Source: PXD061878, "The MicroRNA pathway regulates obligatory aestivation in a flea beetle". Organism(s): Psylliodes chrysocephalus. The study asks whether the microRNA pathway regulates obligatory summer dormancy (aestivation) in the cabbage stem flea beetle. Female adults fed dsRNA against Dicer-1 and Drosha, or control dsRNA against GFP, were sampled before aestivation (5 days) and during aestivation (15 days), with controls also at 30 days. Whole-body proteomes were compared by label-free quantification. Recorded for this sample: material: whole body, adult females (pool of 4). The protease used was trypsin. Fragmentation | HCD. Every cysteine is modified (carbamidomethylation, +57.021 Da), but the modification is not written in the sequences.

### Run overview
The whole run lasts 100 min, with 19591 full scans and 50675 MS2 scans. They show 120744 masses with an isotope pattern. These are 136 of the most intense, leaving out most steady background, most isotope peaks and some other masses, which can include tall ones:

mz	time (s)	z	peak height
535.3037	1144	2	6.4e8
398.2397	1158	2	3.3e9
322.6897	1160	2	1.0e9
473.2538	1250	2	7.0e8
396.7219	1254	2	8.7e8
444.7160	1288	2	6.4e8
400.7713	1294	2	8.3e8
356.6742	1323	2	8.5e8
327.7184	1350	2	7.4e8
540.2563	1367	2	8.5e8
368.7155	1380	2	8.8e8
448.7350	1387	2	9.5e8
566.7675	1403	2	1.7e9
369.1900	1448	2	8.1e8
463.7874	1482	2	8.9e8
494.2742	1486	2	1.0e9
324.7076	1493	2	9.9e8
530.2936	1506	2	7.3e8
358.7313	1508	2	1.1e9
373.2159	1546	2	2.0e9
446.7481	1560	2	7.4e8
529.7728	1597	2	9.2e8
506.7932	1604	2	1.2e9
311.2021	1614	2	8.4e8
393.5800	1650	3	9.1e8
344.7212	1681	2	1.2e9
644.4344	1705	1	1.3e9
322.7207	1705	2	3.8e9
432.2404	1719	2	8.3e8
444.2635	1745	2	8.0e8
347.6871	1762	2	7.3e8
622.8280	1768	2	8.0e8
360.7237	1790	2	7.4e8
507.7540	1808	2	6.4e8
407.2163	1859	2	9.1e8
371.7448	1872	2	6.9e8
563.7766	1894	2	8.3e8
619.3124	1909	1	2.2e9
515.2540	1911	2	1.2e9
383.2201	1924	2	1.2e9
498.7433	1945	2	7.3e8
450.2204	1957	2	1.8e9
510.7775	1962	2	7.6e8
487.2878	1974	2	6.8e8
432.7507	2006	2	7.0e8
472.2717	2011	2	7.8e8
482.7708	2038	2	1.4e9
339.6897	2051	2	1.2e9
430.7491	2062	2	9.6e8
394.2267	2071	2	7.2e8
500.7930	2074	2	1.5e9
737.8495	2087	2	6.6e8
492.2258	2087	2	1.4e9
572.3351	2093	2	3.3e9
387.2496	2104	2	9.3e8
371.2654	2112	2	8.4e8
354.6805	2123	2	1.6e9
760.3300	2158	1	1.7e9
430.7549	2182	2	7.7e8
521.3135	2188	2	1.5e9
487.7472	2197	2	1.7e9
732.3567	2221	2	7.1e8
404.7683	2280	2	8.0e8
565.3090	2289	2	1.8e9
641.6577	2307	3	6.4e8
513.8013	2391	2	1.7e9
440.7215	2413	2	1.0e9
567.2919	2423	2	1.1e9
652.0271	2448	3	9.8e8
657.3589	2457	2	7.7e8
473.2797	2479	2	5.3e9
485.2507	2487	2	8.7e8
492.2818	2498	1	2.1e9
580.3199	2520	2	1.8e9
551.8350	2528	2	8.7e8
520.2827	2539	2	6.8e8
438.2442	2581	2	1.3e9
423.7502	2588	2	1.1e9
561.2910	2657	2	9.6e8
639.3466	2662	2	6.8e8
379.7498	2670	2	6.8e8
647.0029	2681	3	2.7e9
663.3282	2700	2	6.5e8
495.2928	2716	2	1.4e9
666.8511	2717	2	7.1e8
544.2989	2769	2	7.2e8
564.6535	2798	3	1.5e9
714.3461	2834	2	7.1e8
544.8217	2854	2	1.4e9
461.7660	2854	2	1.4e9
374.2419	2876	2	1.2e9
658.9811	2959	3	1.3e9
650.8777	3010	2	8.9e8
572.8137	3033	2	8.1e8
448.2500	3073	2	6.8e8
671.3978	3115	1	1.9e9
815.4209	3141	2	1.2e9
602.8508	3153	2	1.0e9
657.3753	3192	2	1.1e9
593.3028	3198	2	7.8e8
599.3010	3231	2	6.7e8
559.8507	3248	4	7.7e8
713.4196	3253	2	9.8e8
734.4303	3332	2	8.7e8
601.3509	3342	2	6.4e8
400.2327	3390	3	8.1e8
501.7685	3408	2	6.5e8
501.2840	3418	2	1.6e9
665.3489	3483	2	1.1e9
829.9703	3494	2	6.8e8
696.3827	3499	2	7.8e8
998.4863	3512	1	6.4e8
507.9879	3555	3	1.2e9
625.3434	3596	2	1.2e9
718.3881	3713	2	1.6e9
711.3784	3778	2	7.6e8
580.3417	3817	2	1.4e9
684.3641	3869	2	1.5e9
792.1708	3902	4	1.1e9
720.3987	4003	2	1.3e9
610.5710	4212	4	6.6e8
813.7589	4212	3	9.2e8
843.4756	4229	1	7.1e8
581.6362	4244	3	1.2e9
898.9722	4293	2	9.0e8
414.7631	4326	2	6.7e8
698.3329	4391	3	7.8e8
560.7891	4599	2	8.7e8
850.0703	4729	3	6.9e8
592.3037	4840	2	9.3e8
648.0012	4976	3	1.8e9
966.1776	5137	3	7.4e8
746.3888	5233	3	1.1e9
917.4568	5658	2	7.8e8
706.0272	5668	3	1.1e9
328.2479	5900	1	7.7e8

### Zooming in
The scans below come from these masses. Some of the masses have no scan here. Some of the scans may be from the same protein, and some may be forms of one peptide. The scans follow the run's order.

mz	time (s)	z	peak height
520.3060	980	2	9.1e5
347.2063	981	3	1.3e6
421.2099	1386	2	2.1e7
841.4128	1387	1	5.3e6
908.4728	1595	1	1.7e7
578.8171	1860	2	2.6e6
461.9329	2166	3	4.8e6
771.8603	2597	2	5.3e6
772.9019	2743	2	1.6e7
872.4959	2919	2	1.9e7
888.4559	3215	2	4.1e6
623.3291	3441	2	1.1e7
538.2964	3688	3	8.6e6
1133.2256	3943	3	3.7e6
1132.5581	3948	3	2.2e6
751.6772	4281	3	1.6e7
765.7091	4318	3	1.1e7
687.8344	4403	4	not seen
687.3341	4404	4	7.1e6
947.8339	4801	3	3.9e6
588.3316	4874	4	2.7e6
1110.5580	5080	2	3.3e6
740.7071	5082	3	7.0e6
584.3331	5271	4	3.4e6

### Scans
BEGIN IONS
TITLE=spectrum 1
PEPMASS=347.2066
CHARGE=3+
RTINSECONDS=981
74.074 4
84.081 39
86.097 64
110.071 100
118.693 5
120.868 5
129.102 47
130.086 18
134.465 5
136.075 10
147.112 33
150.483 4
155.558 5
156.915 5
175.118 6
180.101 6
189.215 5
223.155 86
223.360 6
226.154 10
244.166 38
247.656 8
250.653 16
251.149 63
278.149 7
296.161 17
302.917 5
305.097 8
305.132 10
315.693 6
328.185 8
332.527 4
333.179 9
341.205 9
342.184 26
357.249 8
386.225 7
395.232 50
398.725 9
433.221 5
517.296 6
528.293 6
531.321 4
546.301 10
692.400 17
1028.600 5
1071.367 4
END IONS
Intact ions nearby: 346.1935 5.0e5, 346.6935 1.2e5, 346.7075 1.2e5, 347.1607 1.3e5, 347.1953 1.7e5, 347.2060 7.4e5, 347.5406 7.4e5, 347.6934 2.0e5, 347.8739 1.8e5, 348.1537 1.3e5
ID: HIPPTHLPK
Confidence: 0.99
Peak identities:
| m/z | ion |
|---|---|
| 147.112 | y1 +K |
| 244.166 | y2 +P |
| 357.249 | y3 +L |
| 247.656 | y4^2 +H |
| 692.400 | y6 +PT |
| 395.232 | y7^2 +P |
| 251.149 | b2 +HI |
| 546.301 | b5 +PPT |
| 342.184 | b6^2 +H |
| 398.725 | b7^2 +L |
| 129.102 | y1-H2O |
| 130.086 | y1-NH3 |
| 226.154 | y2-H2O |
| 386.225 | y7-H2O^2 |
| 528.293 | b5-H2O |
| 333.179 | b6-H2O^2 |
| 223.155 | a2 |
| 341.205 | precursor-H2O^3 |
| 278.149 | internal PPT-H2O |
| 296.161 | internal PPT |
| 433.221 | internal PPTH |
| 84.081 | K-NH3 immonium |
| 86.097 | L/I immonium |
| 110.071 | H immonium |

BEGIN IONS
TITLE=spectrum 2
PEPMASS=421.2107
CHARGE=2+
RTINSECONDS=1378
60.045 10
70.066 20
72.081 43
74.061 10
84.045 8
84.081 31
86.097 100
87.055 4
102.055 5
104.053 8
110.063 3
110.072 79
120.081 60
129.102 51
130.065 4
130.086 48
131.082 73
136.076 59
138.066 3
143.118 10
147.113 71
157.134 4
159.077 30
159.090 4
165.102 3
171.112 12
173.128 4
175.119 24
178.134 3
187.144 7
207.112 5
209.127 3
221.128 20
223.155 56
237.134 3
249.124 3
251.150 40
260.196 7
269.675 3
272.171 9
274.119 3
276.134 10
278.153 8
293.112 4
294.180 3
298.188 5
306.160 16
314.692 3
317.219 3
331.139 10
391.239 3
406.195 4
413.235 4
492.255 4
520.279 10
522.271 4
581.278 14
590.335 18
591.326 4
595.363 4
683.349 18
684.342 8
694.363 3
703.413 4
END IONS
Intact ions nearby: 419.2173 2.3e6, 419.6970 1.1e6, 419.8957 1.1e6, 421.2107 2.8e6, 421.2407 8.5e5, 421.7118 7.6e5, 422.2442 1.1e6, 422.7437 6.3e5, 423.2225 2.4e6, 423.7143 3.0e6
ID: SAYELMK
Confidence: 0.98
Peak identities:
| m/z | ion |
|---|---|
| 147.113 | y1 +K |
| 278.153 | y2 +M |
| 391.239 | y3 +L |
| 520.279 | y4 +E |
| 683.349 | y5 +Y |
| 159.077 | b2 +SA |
| 129.102 | y1-H2O |
| 130.086 | y1-NH3 |
| 60.045 | a1 |
| 131.082 | a2 |
| 406.195 | internal YEL |
| 84.045 | E-H2O immonium |
| 84.081 | K-NH3 immonium |
| 86.097 | L/I immonium |
| 102.055 | E immonium |
| 104.053 | M immonium |
| 136.076 | Y immonium |

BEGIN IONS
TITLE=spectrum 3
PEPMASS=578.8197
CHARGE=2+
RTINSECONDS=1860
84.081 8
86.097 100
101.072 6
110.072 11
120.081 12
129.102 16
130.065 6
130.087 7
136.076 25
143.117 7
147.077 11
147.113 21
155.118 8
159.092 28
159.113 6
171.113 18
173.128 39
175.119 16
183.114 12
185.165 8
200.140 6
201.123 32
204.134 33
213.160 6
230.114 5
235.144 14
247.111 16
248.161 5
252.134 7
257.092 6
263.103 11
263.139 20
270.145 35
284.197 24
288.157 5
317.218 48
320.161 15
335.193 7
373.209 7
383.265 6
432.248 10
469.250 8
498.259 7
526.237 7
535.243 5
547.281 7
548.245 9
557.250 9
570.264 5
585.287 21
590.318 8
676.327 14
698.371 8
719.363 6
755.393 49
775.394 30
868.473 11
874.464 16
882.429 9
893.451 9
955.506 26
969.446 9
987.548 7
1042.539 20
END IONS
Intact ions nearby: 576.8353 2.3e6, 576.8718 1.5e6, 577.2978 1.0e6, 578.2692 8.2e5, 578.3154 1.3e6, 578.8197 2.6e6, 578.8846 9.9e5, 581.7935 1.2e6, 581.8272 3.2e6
ID: ISSLGISYSTK at M+1
Confidence: 0.99
Peak identities:
| m/z | ion |
|---|---|
| 147.113 | y1 +K |
| 248.161 | y2 +T |
| 335.193 | y3 +S |
| 498.259 | y4 +Y |
| 585.287 | y5 +S |
| 698.371 | y6 +I |
| 755.393 | y7 +G |
| 868.473 | y8 +L |
| 955.506 | y9 +S |
| 1042.539 | y10 +S |
| 201.123 | b2 +IS |
| 288.157 | b3 +S |
| 129.102 | y1-H2O |
| 130.087 | y1-NH3 |
| 469.250 | y9-H2O^2 |
| 183.114 | b2-H2O |
| 270.145 | b3-H2O |
| 173.128 | a2 |
| 143.117 | internal LG-CO |
| 171.113 | internal LG |
| 284.197 | internal LGI |
| 84.081 | K-NH3 immonium |
| 86.097 | L/I immonium |
| 136.076 | Y immonium |

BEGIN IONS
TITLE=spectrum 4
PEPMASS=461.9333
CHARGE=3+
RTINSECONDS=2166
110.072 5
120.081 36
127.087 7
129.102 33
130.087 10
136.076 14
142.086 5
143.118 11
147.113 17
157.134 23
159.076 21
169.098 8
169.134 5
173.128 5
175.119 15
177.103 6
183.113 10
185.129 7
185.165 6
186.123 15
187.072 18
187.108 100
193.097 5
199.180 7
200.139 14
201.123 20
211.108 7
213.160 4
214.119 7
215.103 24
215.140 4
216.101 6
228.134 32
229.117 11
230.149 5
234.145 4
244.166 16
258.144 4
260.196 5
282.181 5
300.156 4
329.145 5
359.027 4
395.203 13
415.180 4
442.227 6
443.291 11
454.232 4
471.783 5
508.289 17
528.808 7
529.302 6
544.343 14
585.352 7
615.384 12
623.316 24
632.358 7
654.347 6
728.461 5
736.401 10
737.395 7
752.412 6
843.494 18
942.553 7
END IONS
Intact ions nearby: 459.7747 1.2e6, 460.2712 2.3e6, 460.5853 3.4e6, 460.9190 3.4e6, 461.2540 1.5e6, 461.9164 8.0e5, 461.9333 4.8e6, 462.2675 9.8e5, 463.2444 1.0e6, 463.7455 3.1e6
ID: DVLNVDLATAKPK
Confidence: 0.99
Peak identities:
| m/z | ion |
|---|---|
| 147.113 | y1 +K |
| 244.166 | y2 +P |
| 443.291 | y4 +AK |
| 544.343 | y5 +T |
| 615.384 | y6 +A |
| 728.461 | y7 +L |
| 843.494 | y8 +D |
| 942.553 | y9 +V |
| 471.783 | y9^2 |
| 528.808 | y10^2 +N |
| 585.352 | y11^2 +L |
| 215.103 | b2 +DV |
| 442.227 | b4 +LN |
| 129.102 | y1-H2O |
| 130.087 | y1-NH3 |
| 187.108 | a2 |
| 300.156 | internal DLA |
| 329.145 | internal NVD |

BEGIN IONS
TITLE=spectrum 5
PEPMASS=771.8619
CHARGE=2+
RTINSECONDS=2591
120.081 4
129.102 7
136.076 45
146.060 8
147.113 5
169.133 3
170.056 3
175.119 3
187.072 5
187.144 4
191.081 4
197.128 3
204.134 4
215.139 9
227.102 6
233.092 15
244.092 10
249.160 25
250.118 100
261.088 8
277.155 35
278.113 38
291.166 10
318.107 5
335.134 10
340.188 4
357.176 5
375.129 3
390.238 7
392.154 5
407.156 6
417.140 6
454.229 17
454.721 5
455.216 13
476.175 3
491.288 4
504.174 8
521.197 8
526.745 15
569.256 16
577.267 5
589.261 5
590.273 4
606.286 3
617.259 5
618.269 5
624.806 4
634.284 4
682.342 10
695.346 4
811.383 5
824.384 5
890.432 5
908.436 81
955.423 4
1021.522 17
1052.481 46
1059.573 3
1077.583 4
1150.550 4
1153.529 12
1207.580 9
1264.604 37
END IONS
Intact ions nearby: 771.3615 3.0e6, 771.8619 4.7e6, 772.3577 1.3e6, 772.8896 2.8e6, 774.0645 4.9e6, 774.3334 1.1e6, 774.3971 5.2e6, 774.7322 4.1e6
ID: NYGGELPEIDYSGK at M+1
Confidence: 0.99
Peak identities:
| m/z | ion |
|---|---|
| 147.113 | y1 +K |
| 204.134 | y2 +G |
| 291.166 | y3 +S |
| 454.229 | y4 +Y |
| 569.256 | y5 +D |
| 682.342 | y6 +I |
| 811.383 | y7 +E |
| 908.436 | y8 +P |
| 454.721 | y8^2 |
| 1021.522 | y9 +L |
| 1207.580 | y11 +GE |
| 1264.604 | y12 +G |
| 278.113 | b2 +NY |
| 335.134 | b3 +G |
| 392.154 | b4 +G |
| 521.197 | b5 +E |
| 634.284 | b6 +L |
| 129.102 | y1-H2O |
| 890.432 | y8-H2O |
| 261.088 | b2-NH3 |
| 318.107 | b3-NH3 |
| 375.129 | b4-NH3 |
| 504.174 | b5-NH3 |
| 617.259 | b6-NH3 |
| 250.118 | a2 |
| 606.286 | a6 |
| 187.072 | internal GE |
| 227.102 | internal PE |
| 244.092 | internal GGE |
| 340.188 | internal ELP |
| 357.176 | internal GGEL |
| 407.156 | internal YGGE |
| 455.216 | internal PEID |
| 136.076 | Y immonium |

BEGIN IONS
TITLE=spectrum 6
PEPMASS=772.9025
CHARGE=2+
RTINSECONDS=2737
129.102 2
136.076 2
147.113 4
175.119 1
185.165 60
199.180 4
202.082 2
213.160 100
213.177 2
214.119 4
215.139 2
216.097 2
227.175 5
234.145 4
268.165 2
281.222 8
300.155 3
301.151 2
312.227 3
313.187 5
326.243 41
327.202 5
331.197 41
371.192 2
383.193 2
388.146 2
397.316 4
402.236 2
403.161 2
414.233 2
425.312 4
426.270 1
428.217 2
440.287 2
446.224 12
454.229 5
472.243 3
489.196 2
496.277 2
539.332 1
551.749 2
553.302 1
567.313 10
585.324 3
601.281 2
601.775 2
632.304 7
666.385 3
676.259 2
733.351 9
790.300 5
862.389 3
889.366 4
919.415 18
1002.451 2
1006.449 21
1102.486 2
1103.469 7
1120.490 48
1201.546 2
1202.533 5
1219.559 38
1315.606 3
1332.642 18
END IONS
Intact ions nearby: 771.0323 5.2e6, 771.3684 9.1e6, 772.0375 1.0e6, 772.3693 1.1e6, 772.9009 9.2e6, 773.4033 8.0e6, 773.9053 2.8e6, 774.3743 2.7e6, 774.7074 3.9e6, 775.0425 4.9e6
ID: VLIVNSGETWDPSK
Confidence: 0.99
Peak identities:
| m/z | ion |
|---|---|
| 147.113 | y1 +K |
| 234.145 | y2 +S |
| 331.197 | y3 +P |
| 446.224 | y4 +D |
| 632.304 | y5 +W |
| 733.351 | y6 +T |
| 862.389 | y7 +E |
| 919.415 | y8 +G |
| 1006.449 | y9 +S |
| 1120.490 | y10 +N |
| 1219.559 | y11 +V |
| 1332.642 | y12 +I |
| 213.160 | b2 +VL |
| 326.243 | b3 +I |
| 425.312 | b4 +V |
| 129.102 | y1-H2O |
| 313.187 | y3-H2O |
| 428.217 | y4-H2O |
| 1102.486 | y10-H2O |
| 1103.469 | y10-NH3 |
| 551.749 | y10-H2O^2 |
| 1201.546 | y11-H2O |
| 1202.533 | y11-NH3 |
| 601.281 | y11-H2O^2 |
| 601.775 | y11-NH3^2 |
| 1315.606 | y12-NH3 |
| 666.385 | b7-NH3 |
| 185.165 | a2 |
| 397.316 | a4 |
| 199.180 | internal LI-CO |
| 202.082 | internal NS |
| 214.119 | internal VN |
| 227.175 | internal LI |
| 301.151 | internal VNS |
| 327.202 | internal IVN |
| 388.146 | internal NSGE |
| 403.161 | internal TWD |
| 414.233 | internal IVNS |
| 440.287 | internal LIVN |

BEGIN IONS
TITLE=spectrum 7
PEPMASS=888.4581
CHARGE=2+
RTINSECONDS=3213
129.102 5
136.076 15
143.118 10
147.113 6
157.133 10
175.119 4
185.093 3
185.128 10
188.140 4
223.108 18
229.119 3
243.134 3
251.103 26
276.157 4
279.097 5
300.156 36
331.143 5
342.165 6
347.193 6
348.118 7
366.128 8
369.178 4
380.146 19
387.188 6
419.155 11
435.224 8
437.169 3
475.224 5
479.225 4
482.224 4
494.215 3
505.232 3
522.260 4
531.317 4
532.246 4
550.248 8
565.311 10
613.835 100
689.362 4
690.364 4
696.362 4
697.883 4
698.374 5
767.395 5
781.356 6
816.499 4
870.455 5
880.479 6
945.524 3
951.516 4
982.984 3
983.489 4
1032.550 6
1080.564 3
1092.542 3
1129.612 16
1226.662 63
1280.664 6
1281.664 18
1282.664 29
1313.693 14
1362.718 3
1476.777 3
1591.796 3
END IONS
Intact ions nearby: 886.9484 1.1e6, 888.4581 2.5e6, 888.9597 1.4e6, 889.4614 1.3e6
ID: ALDYSPPSAETLALAEK
Confidence: 0.99
Peak identities:
| m/z | ion |
|---|---|
| 147.113 | y1 +K |
| 276.157 | y2 +E |
| 347.193 | y3 +A |
| 531.317 | y5 +AL |
| 945.524 | y9 |
| 1032.550 | y10 +S |
| 1129.612 | y11 +P |
| 565.311 | y11^2 |
| 1226.662 | y12 +P |
| 613.835 | y12^2 |
| 1313.693 | y13 +S |
| 1476.777 | y14 +Y |
| 1591.796 | y15 +D |
| 185.128 | b2 +AL |
| 300.156 | b3 +D |
| 550.248 | b5 +YS |
| 129.102 | y1-H2O |
| 532.246 | b5-H2O |
| 157.133 | a2 |
| 522.260 | a5 |
| 185.093 | internal SP |
| 223.108 | internal YS-CO |
| 229.119 | internal LD |
| 251.103 | internal YS |
| 279.097 | internal DY |
| 348.118 | internal DYS-H2O |
| 366.128 | internal DYS |
| 369.178 | internal SPPS |
| 482.224 | internal PPSAE |
| 136.076 | Y immonium |

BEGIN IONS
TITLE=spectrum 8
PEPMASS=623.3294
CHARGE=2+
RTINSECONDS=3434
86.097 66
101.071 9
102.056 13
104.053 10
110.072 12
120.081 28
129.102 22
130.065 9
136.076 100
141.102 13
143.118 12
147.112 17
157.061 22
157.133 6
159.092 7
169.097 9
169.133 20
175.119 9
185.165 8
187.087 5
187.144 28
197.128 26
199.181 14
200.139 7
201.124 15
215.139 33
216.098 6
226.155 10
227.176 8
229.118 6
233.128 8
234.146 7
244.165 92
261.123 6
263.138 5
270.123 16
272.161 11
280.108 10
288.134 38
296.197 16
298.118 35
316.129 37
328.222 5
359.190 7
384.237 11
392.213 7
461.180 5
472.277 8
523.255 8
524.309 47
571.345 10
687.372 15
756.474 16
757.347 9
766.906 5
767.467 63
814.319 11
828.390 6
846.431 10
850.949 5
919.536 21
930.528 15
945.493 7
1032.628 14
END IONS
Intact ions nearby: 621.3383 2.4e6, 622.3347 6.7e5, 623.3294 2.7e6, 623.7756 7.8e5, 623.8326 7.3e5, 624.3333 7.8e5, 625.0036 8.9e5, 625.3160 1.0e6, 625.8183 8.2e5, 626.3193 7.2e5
ID: EWYPVVLDPK
Confidence: 0.99
Peak identities:
| m/z | ion |
|---|---|
| 147.112 | y1 +K |
| 244.165 | y2 +P |
| 359.190 | y3 +D |
| 472.277 | y4 +L |
| 571.345 | y5 +V |
| 767.467 | y7 +PV |
| 384.237 | y7^2 |
| 930.528 | y8 +Y |
| 316.129 | b2 +EW |
| 129.102 | y1-H2O |
| 226.155 | y2-H2O |
| 298.118 | b2-H2O |
| 461.180 | b3-H2O |
| 102.056 | a1 |
| 288.134 | a2 |
| 169.133 | internal PV-CO |
| 197.128 | internal PV |
| 201.124 | internal LD-CO |
| 229.118 | internal LD |
| 233.128 | internal YP-CO |
| 261.123 | internal YP |
| 296.197 | internal PVV |
| 524.309 | internal PVVLD |
| 86.097 | L/I immonium |
| 136.076 | Y immonium |
| 159.092 | W immonium |

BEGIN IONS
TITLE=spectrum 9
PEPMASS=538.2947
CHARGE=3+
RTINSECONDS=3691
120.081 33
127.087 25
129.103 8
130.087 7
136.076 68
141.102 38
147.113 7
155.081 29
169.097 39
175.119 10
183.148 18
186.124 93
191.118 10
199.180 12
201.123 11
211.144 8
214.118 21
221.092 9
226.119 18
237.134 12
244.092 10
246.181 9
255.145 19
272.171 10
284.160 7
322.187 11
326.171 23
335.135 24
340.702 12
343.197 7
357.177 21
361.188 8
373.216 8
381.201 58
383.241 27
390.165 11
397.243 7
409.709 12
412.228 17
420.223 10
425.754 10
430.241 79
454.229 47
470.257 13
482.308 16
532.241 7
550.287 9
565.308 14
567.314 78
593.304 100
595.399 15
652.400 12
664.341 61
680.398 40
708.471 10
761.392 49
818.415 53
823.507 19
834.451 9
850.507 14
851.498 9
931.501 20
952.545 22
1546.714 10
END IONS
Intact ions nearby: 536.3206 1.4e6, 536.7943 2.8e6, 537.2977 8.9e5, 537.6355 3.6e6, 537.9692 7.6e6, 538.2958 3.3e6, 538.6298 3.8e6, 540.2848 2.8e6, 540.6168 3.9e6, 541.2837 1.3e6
ID: NVYGNIEDLLVHVK
Confidence: 0.99
Peak identities:
| m/z | ion |
|---|---|
| 147.113 | y1 +K |
| 246.181 | y2 +V |
| 383.241 | y3 +H |
| 482.308 | y4 +V |
| 708.471 | y6 +LL |
| 823.507 | y7 +D |
| 952.545 | y8 +E |
| 214.118 | b2 +NV |
| 129.103 | y1-H2O |
| 130.087 | y1-NH3 |
| 186.124 | a2 |
| 335.135 | internal YGN |
| 357.177 | internal NIE |
| 136.076 | Y immonium |

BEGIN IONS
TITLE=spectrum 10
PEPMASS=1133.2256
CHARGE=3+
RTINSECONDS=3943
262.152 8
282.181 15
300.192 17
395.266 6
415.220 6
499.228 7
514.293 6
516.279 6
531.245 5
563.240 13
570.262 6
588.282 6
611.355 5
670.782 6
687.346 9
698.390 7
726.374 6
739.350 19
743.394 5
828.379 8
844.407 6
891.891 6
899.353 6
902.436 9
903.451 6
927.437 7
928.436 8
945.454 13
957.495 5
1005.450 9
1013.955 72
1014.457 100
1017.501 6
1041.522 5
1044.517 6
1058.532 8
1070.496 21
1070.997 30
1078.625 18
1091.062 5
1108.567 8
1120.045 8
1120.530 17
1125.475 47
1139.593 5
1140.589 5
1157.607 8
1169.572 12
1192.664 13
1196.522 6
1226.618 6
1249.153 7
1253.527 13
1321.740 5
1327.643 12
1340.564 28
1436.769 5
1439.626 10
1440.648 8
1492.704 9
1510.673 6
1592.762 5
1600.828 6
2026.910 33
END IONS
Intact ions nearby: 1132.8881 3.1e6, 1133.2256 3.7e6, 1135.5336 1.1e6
ID: IVSLSNESDIVVIPFGGGTAVSGAPECPHNESR at M+2
Confidence: 0.99
Peak identities:
| m/z | ion |
|---|---|
| 262.152 | y2 +SR |
| 739.350 | y6 |
| 1125.475 | y9 +PEC |
| 563.240 | y9^2 |
| 1196.522 | y10 +A |
| 1253.527 | y11 +G |
| 1340.564 | y12 +S |
| 670.782 | y12^2 |
| 1439.626 | y13 +V |
| 1510.673 | y14 +A |
| 891.891 | y18^2 |
| 2026.910 | y20 +PF |
| 1013.955 | y20^2 |
| 1070.496 | y21^2 +I |
| 1120.045 | y22^2 +V |
| 1169.572 | y23^2 +V |
| 300.192 | b3 +IVS |
| 743.394 | b7 |
| 945.454 | b9 +SD |
| 1058.532 | b10 +I |
| 1157.607 | b11 +V |
| 1005.450 | y20-NH3^2 |
| 282.181 | b3-H2O |
| 395.266 | b4-H2O |
| 726.374 | b7-NH3 |
| 927.437 | b9-H2O |
| 928.436 | b9-NH3 |
| 1041.522 | b10-NH3 |
| 1139.593 | b11-H2O |
| 1140.589 | b11-NH3 |
| 415.220 | internal SDIV |
| 1014.457 | y20^2 isotope |
| 1070.997 | y21^2 isotope |

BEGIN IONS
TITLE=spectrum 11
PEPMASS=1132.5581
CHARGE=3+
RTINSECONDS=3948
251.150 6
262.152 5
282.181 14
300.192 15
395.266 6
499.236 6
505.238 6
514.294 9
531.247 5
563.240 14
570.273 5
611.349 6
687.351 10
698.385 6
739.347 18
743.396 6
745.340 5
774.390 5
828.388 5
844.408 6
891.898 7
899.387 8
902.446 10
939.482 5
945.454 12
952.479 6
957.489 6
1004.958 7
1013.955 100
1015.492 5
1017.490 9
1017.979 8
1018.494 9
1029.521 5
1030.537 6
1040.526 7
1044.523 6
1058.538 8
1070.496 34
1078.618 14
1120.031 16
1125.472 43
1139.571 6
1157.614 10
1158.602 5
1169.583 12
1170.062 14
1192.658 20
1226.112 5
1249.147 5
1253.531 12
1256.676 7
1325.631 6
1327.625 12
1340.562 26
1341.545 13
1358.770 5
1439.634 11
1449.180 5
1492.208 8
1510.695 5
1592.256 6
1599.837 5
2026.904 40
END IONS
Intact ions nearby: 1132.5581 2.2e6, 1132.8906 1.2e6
ID: IVSLSNESDIVVIPFGGGTAVSGAPECPHNESR
Confidence: 0.99
Peak identities:
| m/z | ion |
|---|---|
| 262.152 | y2 +SR |
| 505.238 | y4 +NE |
| 739.347 | y6 +PH |
| 899.387 | y7 +C |
| 1125.472 | y9 +PE |
| 563.240 | y9^2 |
| 1253.531 | y11 +GA |
| 1340.562 | y12 +S |
| 1439.634 | y13 +V |
| 1510.695 | y14 +A |
| 891.898 | y18^2 |
| 2026.904 | y20 +PF |
| 1013.955 | y20^2 |
| 1070.496 | y21^2 +I |
| 1120.031 | y22^2 +V |
| 1169.583 | y23^2 +V |
| 1226.112 | y24^2 +I |
| 1492.208 | y29^2 |
| 1592.256 | y31^2 +SL |
| 300.192 | b3 +IVS |
| 743.396 | b7 |
| 945.454 | b9 +SD |
| 1058.538 | b10 +I |
| 1157.614 | b11 +V |
| 1256.676 | b12 +V |
| 1004.958 | y20-H2O^2 |
| 282.181 | b3-H2O |
| 395.266 | b4-H2O |
| 1040.526 | b10-H2O |
| 1030.537 | a10 |

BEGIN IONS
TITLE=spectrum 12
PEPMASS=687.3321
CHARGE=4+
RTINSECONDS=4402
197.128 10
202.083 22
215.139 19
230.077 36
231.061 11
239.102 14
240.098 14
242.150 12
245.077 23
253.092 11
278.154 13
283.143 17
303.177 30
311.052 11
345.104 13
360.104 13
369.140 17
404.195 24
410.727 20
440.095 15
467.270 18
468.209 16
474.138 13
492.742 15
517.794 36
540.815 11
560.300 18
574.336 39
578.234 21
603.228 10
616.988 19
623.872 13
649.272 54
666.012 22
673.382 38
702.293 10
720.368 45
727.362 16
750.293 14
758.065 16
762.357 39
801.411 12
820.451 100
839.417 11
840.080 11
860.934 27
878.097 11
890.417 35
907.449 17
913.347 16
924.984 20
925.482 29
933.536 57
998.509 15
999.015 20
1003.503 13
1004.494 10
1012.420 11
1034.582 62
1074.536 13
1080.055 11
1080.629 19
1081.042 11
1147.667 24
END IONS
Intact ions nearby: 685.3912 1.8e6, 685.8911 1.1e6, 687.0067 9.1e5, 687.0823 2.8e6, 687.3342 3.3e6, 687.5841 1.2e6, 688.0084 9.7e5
ID: NDDEIYFKDDDEVLTIFLRPCK at M+1
Confidence: 0.99
Peak identities:
| m/z | ion |
|---|---|
| 404.195 | y3 +PCK |
| 560.300 | y4 +R |
| 673.382 | y5 +L |
| 820.451 | y6 +F |
| 410.727 | y6^2 |
| 933.536 | y7 +I |
| 467.270 | y7^2 |
| 1034.582 | y8 +T |
| 517.794 | y8^2 |
| 1147.667 | y9 +L |
| 574.336 | y9^2 |
| 623.872 | y10^2 +V |
| 860.934 | y14^2 |
| 924.984 | y15^2 +K |
| 616.988 | y15^3 |
| 998.509 | y16^2 +F |
| 666.012 | y16^3 |
| 1080.055 | y17^2 +Y |
| 720.368 | y17^3 |
| 758.065 | y18^3 +I |
| 839.417 | y20^3 +DE |
| 230.077 | b2 +ND |
| 345.104 | b3 +D |
| 750.293 | b6 +EIY |
| 202.083 | a2 |
| 197.128 | internal LT-H2O |
| 215.139 | internal LT |
| 231.061 | internal DD |
| 245.077 | internal DE |
| 360.104 | internal DDE |
| 925.482 | y15^2 isotope |
| 999.015 | y16^2 isotope |

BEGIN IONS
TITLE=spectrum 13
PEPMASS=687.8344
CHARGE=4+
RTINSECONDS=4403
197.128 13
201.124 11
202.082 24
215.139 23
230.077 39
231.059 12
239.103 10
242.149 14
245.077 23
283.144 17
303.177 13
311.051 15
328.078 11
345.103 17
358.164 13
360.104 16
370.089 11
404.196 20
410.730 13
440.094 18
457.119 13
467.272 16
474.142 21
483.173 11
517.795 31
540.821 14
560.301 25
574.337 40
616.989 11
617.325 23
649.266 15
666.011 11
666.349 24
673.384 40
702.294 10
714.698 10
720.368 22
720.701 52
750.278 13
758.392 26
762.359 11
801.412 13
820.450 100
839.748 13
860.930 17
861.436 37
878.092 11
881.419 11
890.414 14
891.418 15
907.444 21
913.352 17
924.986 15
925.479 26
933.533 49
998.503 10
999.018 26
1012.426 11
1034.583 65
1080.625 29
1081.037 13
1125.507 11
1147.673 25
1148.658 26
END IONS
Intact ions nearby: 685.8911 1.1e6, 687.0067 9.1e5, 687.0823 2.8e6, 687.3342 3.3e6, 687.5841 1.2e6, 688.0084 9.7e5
ID: NDDEIYFKDDDEVLTIFLRPCK at M+3
Confidence: 0.99
Peak identities:
| m/z | ion |
|---|---|
| 404.196 | y3 +PCK |
| 560.301 | y4 +R |
| 673.384 | y5 +L |
| 820.450 | y6 +F |
| 410.730 | y6^2 |
| 933.533 | y7 +I |
| 467.272 | y7^2 |
| 1034.583 | y8 +T |
| 517.795 | y8^2 |
| 1147.673 | y9 +L |
| 574.337 | y9^2 |
| 860.930 | y14^2 |
| 924.986 | y15^2 +K |
| 616.989 | y15^3 |
| 998.503 | y16^2 +F |
| 666.011 | y16^3 |
| 720.368 | y17^3 +Y |
| 230.077 | b2 +ND |
| 345.103 | b3 +D |
| 474.142 | b4 +E |
| 328.078 | b3-NH3 |
| 457.119 | b4-NH3 |
| 202.082 | a2 |
| 197.128 | internal LT-H2O |
| 215.139 | internal LT |
| 231.059 | internal DD |
| 245.077 | internal DE |
| 358.164 | internal DEI |
| 360.104 | internal DDE |
| 617.325 | y15^3 isotope |
| 666.349 | y16^3 isotope |
| 720.701 | y17^3 isotope |
| 861.436 | y14^2 isotope |
| 925.479 | y15^2 isotope |

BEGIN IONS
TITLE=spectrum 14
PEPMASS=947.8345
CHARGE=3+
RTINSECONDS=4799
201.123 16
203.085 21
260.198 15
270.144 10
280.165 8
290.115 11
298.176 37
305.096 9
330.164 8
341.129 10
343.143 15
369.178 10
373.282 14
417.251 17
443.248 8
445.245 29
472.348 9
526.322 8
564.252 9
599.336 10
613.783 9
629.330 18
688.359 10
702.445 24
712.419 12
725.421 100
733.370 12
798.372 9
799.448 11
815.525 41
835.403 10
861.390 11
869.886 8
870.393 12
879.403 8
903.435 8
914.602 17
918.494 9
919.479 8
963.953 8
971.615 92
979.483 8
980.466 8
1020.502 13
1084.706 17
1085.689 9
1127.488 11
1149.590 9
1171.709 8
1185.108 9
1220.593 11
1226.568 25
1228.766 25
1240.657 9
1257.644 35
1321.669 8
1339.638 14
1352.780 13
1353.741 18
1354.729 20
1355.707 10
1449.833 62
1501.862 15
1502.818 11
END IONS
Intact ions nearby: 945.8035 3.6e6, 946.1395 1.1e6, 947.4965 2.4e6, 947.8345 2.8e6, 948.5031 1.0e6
ID: LSCGPDFNHVVLGSEGSLGVITEVILK at M+1
Confidence: 0.99
Peak identities:
| m/z | ion |
|---|---|
| 260.198 | y2 +LK |
| 373.282 | y3 +I |
| 472.348 | y4 +V |
| 702.445 | y6 +TE |
| 815.525 | y7 +I |
| 914.602 | y8 +V |
| 971.615 | y9 +G |
| 1084.706 | y10 +L |
| 1171.709 | y11 +S |
| 1228.766 | y12 +G |
| 1501.862 | y15 +GSE |
| 1240.657 | y24^2 |
| 201.123 | b2 +LS |
| 1127.488 | b10 |
| 564.252 | b10^2 |
| 1226.568 | b11 +V |
| 613.783 | b11^2 |
| 1339.638 | b12 +L |
| 963.953 | b19^2 |
| 799.448 | y16-NH3^2 |
| 1355.707 | y26-NH3^2 |
| 343.143 | b3-H2O |
| 798.372 | b15-NH3^2 |
| 869.886 | b17-H2O^2 |
| 870.393 | b17-NH3^2 |
| 330.164 | internal TEV |
| 443.248 | internal VITE |

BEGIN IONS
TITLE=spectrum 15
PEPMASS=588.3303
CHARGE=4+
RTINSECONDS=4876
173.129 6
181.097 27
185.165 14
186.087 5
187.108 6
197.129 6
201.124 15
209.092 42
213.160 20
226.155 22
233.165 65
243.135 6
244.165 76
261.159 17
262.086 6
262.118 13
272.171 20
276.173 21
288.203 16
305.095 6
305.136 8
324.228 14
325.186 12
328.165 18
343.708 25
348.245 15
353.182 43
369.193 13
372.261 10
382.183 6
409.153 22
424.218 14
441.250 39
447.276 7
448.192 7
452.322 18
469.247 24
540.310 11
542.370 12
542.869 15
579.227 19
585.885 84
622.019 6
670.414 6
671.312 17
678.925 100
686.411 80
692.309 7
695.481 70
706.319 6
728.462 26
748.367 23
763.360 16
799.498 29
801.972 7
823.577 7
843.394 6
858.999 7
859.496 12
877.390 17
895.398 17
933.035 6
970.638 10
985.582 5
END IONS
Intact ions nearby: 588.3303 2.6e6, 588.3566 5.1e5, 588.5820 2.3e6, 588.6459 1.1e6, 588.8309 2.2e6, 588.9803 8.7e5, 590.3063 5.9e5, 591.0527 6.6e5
ID: EPFIFNM(ox)VWSLFKPLLKPK
Confidence: 0.99
Peak identities:
| m/z | ion |
|---|---|
| 244.165 | y2 +PK |
| 372.261 | y3 +K |
| 695.481 | y6 +PLL |
| 348.245 | y6^2 |
| 823.577 | y7 +K |
| 970.638 | y8 +F |
| 542.370 | y9^2 +L |
| 585.885 | y10^2 +S |
| 678.925 | y11^2 +W |
| 728.462 | y12^2 +V |
| 801.972 | y13^2 +M(ox) |
| 858.999 | y14^2 +N |
| 622.019 | y15^3 +F |
| 748.367 | b6 |
| 895.398 | b7 +M(ox) |
| 226.155 | y2-H2O |
| 670.414 | y11-NH3^2 |
| 209.092 | b2-H2O |
| 469.247 | b4-H2O |
| 877.390 | b7-H2O |
| 173.129 | internal SL-CO |
| 201.124 | internal SL |
| 233.165 | internal FI-CO |
| 261.159 | internal FI |
| 262.086 | internal NM(ox) |
| 262.118 | internal FN |
| 276.173 | internal FK |
| 324.228 | internal PLL |
| 409.153 | internal FNM(ox) |
| 452.322 | internal KPLL |
| 542.869 | y9^2 isotope |
| 859.496 | y14^2 isotope |

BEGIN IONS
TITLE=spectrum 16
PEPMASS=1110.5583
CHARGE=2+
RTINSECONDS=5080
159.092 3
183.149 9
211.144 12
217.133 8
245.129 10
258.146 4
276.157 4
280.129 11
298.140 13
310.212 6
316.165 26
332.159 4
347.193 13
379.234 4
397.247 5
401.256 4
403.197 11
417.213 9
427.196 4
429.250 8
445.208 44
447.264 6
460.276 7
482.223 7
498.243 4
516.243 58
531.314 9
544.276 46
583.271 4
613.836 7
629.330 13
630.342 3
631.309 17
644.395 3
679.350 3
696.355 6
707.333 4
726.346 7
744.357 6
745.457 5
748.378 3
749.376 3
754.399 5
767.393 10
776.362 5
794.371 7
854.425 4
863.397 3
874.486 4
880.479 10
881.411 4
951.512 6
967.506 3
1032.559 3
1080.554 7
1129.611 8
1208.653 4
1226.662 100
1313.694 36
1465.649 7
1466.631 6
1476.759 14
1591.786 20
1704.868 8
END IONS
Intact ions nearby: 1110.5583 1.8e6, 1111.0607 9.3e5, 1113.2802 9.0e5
Relative to scan 7, this peptide measures about 444.20 Da heavier. Recurring here: scan 7's y5, y10, y11, y12, y12^2, y13, y14 and y15. Moved by the same mass: that scan's b2 to 629.330 (b6 here), b3 to 744.357 (b7 here).
ID: (ac)-ASPFALDYSPPSAETLALAEK
Confidence: 0.99
Peak identities:
| m/z | ion |
|---|---|
| 276.157 | y2 +EK |
| 347.193 | y3 +A |
| 460.276 | y4 +L |
| 531.314 | y5 +A |
| 644.395 | y6 +L |
| 874.486 | y8 +ET |
| 1032.559 | y10 +SA |
| 1129.611 | y11 +P |
| 1226.662 | y12 +P |
| 613.836 | y12^2 |
| 1313.694 | y13 +S |
| 1476.759 | y14 +Y |
| 1591.786 | y15 +D |
| 1704.868 | y16 +L |
| 298.140 | b3 +(ac)-ASP |
| 445.208 | b4 +F |
| 516.243 | b5 +A |
| 629.330 | b6 +L |
| 744.357 | b7 +D |
| 258.146 | y2-H2O |
| 1208.653 | y12-H2O |
| 280.129 | b3-H2O |
| 427.196 | b4-H2O |
| 726.346 | b7-H2O |
| 417.213 | a4 |
| 217.133 | internal PF-CO |
| 245.129 | internal PF |
| 316.165 | internal PFA |
| 332.159 | internal SPF |
| 403.197 | internal SPFA |
| 429.250 | internal PFAL |
| 482.223 | internal PPSAE |
| 544.276 | internal PFALD |
| 583.271 | internal PPSAET |

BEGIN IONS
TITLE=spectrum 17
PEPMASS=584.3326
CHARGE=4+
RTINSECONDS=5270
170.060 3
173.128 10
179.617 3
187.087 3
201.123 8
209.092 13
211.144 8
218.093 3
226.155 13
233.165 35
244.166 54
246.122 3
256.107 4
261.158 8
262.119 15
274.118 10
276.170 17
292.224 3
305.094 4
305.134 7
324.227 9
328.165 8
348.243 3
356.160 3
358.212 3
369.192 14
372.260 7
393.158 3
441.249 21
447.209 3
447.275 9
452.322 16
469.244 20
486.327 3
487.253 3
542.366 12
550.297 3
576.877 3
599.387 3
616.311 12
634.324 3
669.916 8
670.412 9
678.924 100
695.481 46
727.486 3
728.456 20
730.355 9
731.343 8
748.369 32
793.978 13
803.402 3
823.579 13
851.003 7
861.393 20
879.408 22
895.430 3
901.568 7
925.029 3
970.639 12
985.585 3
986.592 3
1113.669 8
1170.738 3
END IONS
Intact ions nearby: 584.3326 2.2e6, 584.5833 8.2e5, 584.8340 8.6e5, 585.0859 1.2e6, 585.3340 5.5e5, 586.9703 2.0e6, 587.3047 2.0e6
Against scan 15, this peptide measures about 15.99 Da lighter. The peaks in common include scan 15's y3, y6, y6^2, y7, y8, y9^2, y11^2 and y12^2. Moved by the same mass, divided by the ion's charge: that scan's b7 to 879.408, y13^2 to 793.978, y14^2 to 851.003.
ID: EPFIFNMVWSLFKPLLKPK
Confidence: 0.99
Peak identities:
| m/z | ion |
|---|---|
| 244.166 | y2 +PK |
| 372.260 | y3 +K |
| 695.481 | y6 +PLL |
| 348.243 | y6^2 |
| 823.579 | y7 +K |
| 970.639 | y8 +F |
| 542.366 | y9^2 +L |
| 678.924 | y11^2 +WS |
| 728.456 | y12^2 +V |
| 793.978 | y13^2 +M |
| 851.003 | y14^2 +N |
| 487.253 | b4 |
| 634.324 | b5 +F |
| 748.369 | b6 +N |
| 879.408 | b7 +M |
| 226.155 | y2-H2O |
| 576.877 | y10-H2O^2 |
| 669.916 | y11-H2O^2 |
| 670.412 | y11-NH3^2 |
| 209.092 | b2-H2O |
| 356.160 | b3-H2O |
| 469.244 | b4-H2O |
| 616.311 | b5-H2O |
| 730.355 | b6-H2O |
| 731.343 | b6-NH3 |
| 861.393 | b7-H2O |
| 173.128 | internal SL-CO |
| 201.123 | internal SL |
| 211.144 | internal PL |
| 233.165 | internal FI-CO |
| 246.122 | internal WS-CO |
| 256.107 | internal WS-H2O |
| 261.158 | internal FI |
| 262.119 | internal FN |
| 274.118 | internal WS |
| 276.170 | internal FK |
| 324.227 | internal PLL |
| 358.212 | internal PFI |
| 393.158 | internal FNM |
| 452.322 | internal KPLL |

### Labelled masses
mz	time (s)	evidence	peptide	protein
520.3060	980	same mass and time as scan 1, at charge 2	HIPPTHLPK	CRAL-TRIO domain-containing protein (A0A9P0GCG0)
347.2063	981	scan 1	HIPPTHLPK	CRAL-TRIO domain-containing protein (A0A9P0GCG0)
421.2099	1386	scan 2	SAYELMK	CRAL-TRIO domain-containing protein (A0A9P0GCG0)
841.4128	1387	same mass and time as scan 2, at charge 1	SAYELMK	CRAL-TRIO domain-containing protein (A0A9P0GCG0)
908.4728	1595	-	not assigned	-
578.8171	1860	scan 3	ISSLGISYSTK at M+1	Alkylglycerone-phosphate synthase (A0A9P0GDG5)
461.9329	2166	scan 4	DVLNVDLATAKPK	Alkylglycerone-phosphate synthase (A0A9P0GDG5)
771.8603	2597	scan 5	NYGGELPEIDYSGK at M+1	CRAL-TRIO domain-containing protein (A0A9P0GCG0)
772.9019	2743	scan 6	VLIVNSGETWDPSK	CRAL-TRIO domain-containing protein (A0A9P0GCG0)
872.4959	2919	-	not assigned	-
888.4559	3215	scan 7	ALDYSPPSAETLALAEK	CRAL-TRIO domain-containing protein (A0A9P0GCG0)
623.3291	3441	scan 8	EWYPVVLDPK	CRAL-TRIO domain-containing protein (A0A9P0GCG0)
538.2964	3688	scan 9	NVYGNIEDLLVHVK	Alkylglycerone-phosphate synthase (A0A9P0GDG5)
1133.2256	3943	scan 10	IVSLSNESDIVVIPFGGGTAVSGAPECPHNESR at M+2	Alkylglycerone-phosphate synthase (A0A9P0GDG5)
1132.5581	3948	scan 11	IVSLSNESDIVVIPFGGGTAVSGAPECPHNESR	Alkylglycerone-phosphate synthase (A0A9P0GDG5)
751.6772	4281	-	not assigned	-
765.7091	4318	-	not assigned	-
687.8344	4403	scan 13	NDDEIYFKDDDEVLTIFLRPCK at M+3	CRAL-TRIO domain-containing protein (A0A9P0GCG0)
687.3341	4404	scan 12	NDDEIYFKDDDEVLTIFLRPCK at M+1	CRAL-TRIO domain-containing protein (A0A9P0GCG0)
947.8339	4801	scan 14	LSCGPDFNHVVLGSEGSLGVITEVILK at M+1	Alkylglycerone-phosphate synthase (A0A9P0GDG5)
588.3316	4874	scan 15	EPFIFNM(ox)VWSLFKPLLKPK	CRAL-TRIO domain-containing protein (A0A9P0GCG0)
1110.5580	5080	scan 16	(ac)-ASPFALDYSPPSAETLALAEK	CRAL-TRIO domain-containing protein (A0A9P0GCG0)
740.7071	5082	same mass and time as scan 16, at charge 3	(ac)-ASPFALDYSPPSAETLALAEK	CRAL-TRIO domain-containing protein (A0A9P0GCG0)
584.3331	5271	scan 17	EPFIFNMVWSLFKPLLKPK	CRAL-TRIO domain-containing protein (A0A9P0GCG0)

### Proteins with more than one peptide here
- Scans 1, 2, 5, 6, 7, 8, 12, 13, 15, 16 and 17: 9 peptides of CRAL-TRIO domain-containing protein (PSYICH_LOCUS7455, A0A9P0GCG0). These scans cover residues 2-22, 44-65, 70-76, 120-133, 206-224 and 242-274 of its 292 residues.
- Scans 3, 4, 9, 10, 11 and 14: 5 peptides of Alkylglycerone-phosphate synthase (PSYICH_LOCUS12517, A0A9P0GDG5). These scans cover residues 71-83, 107-117, 160-192, 263-276 and 293-319 of its 600 residues.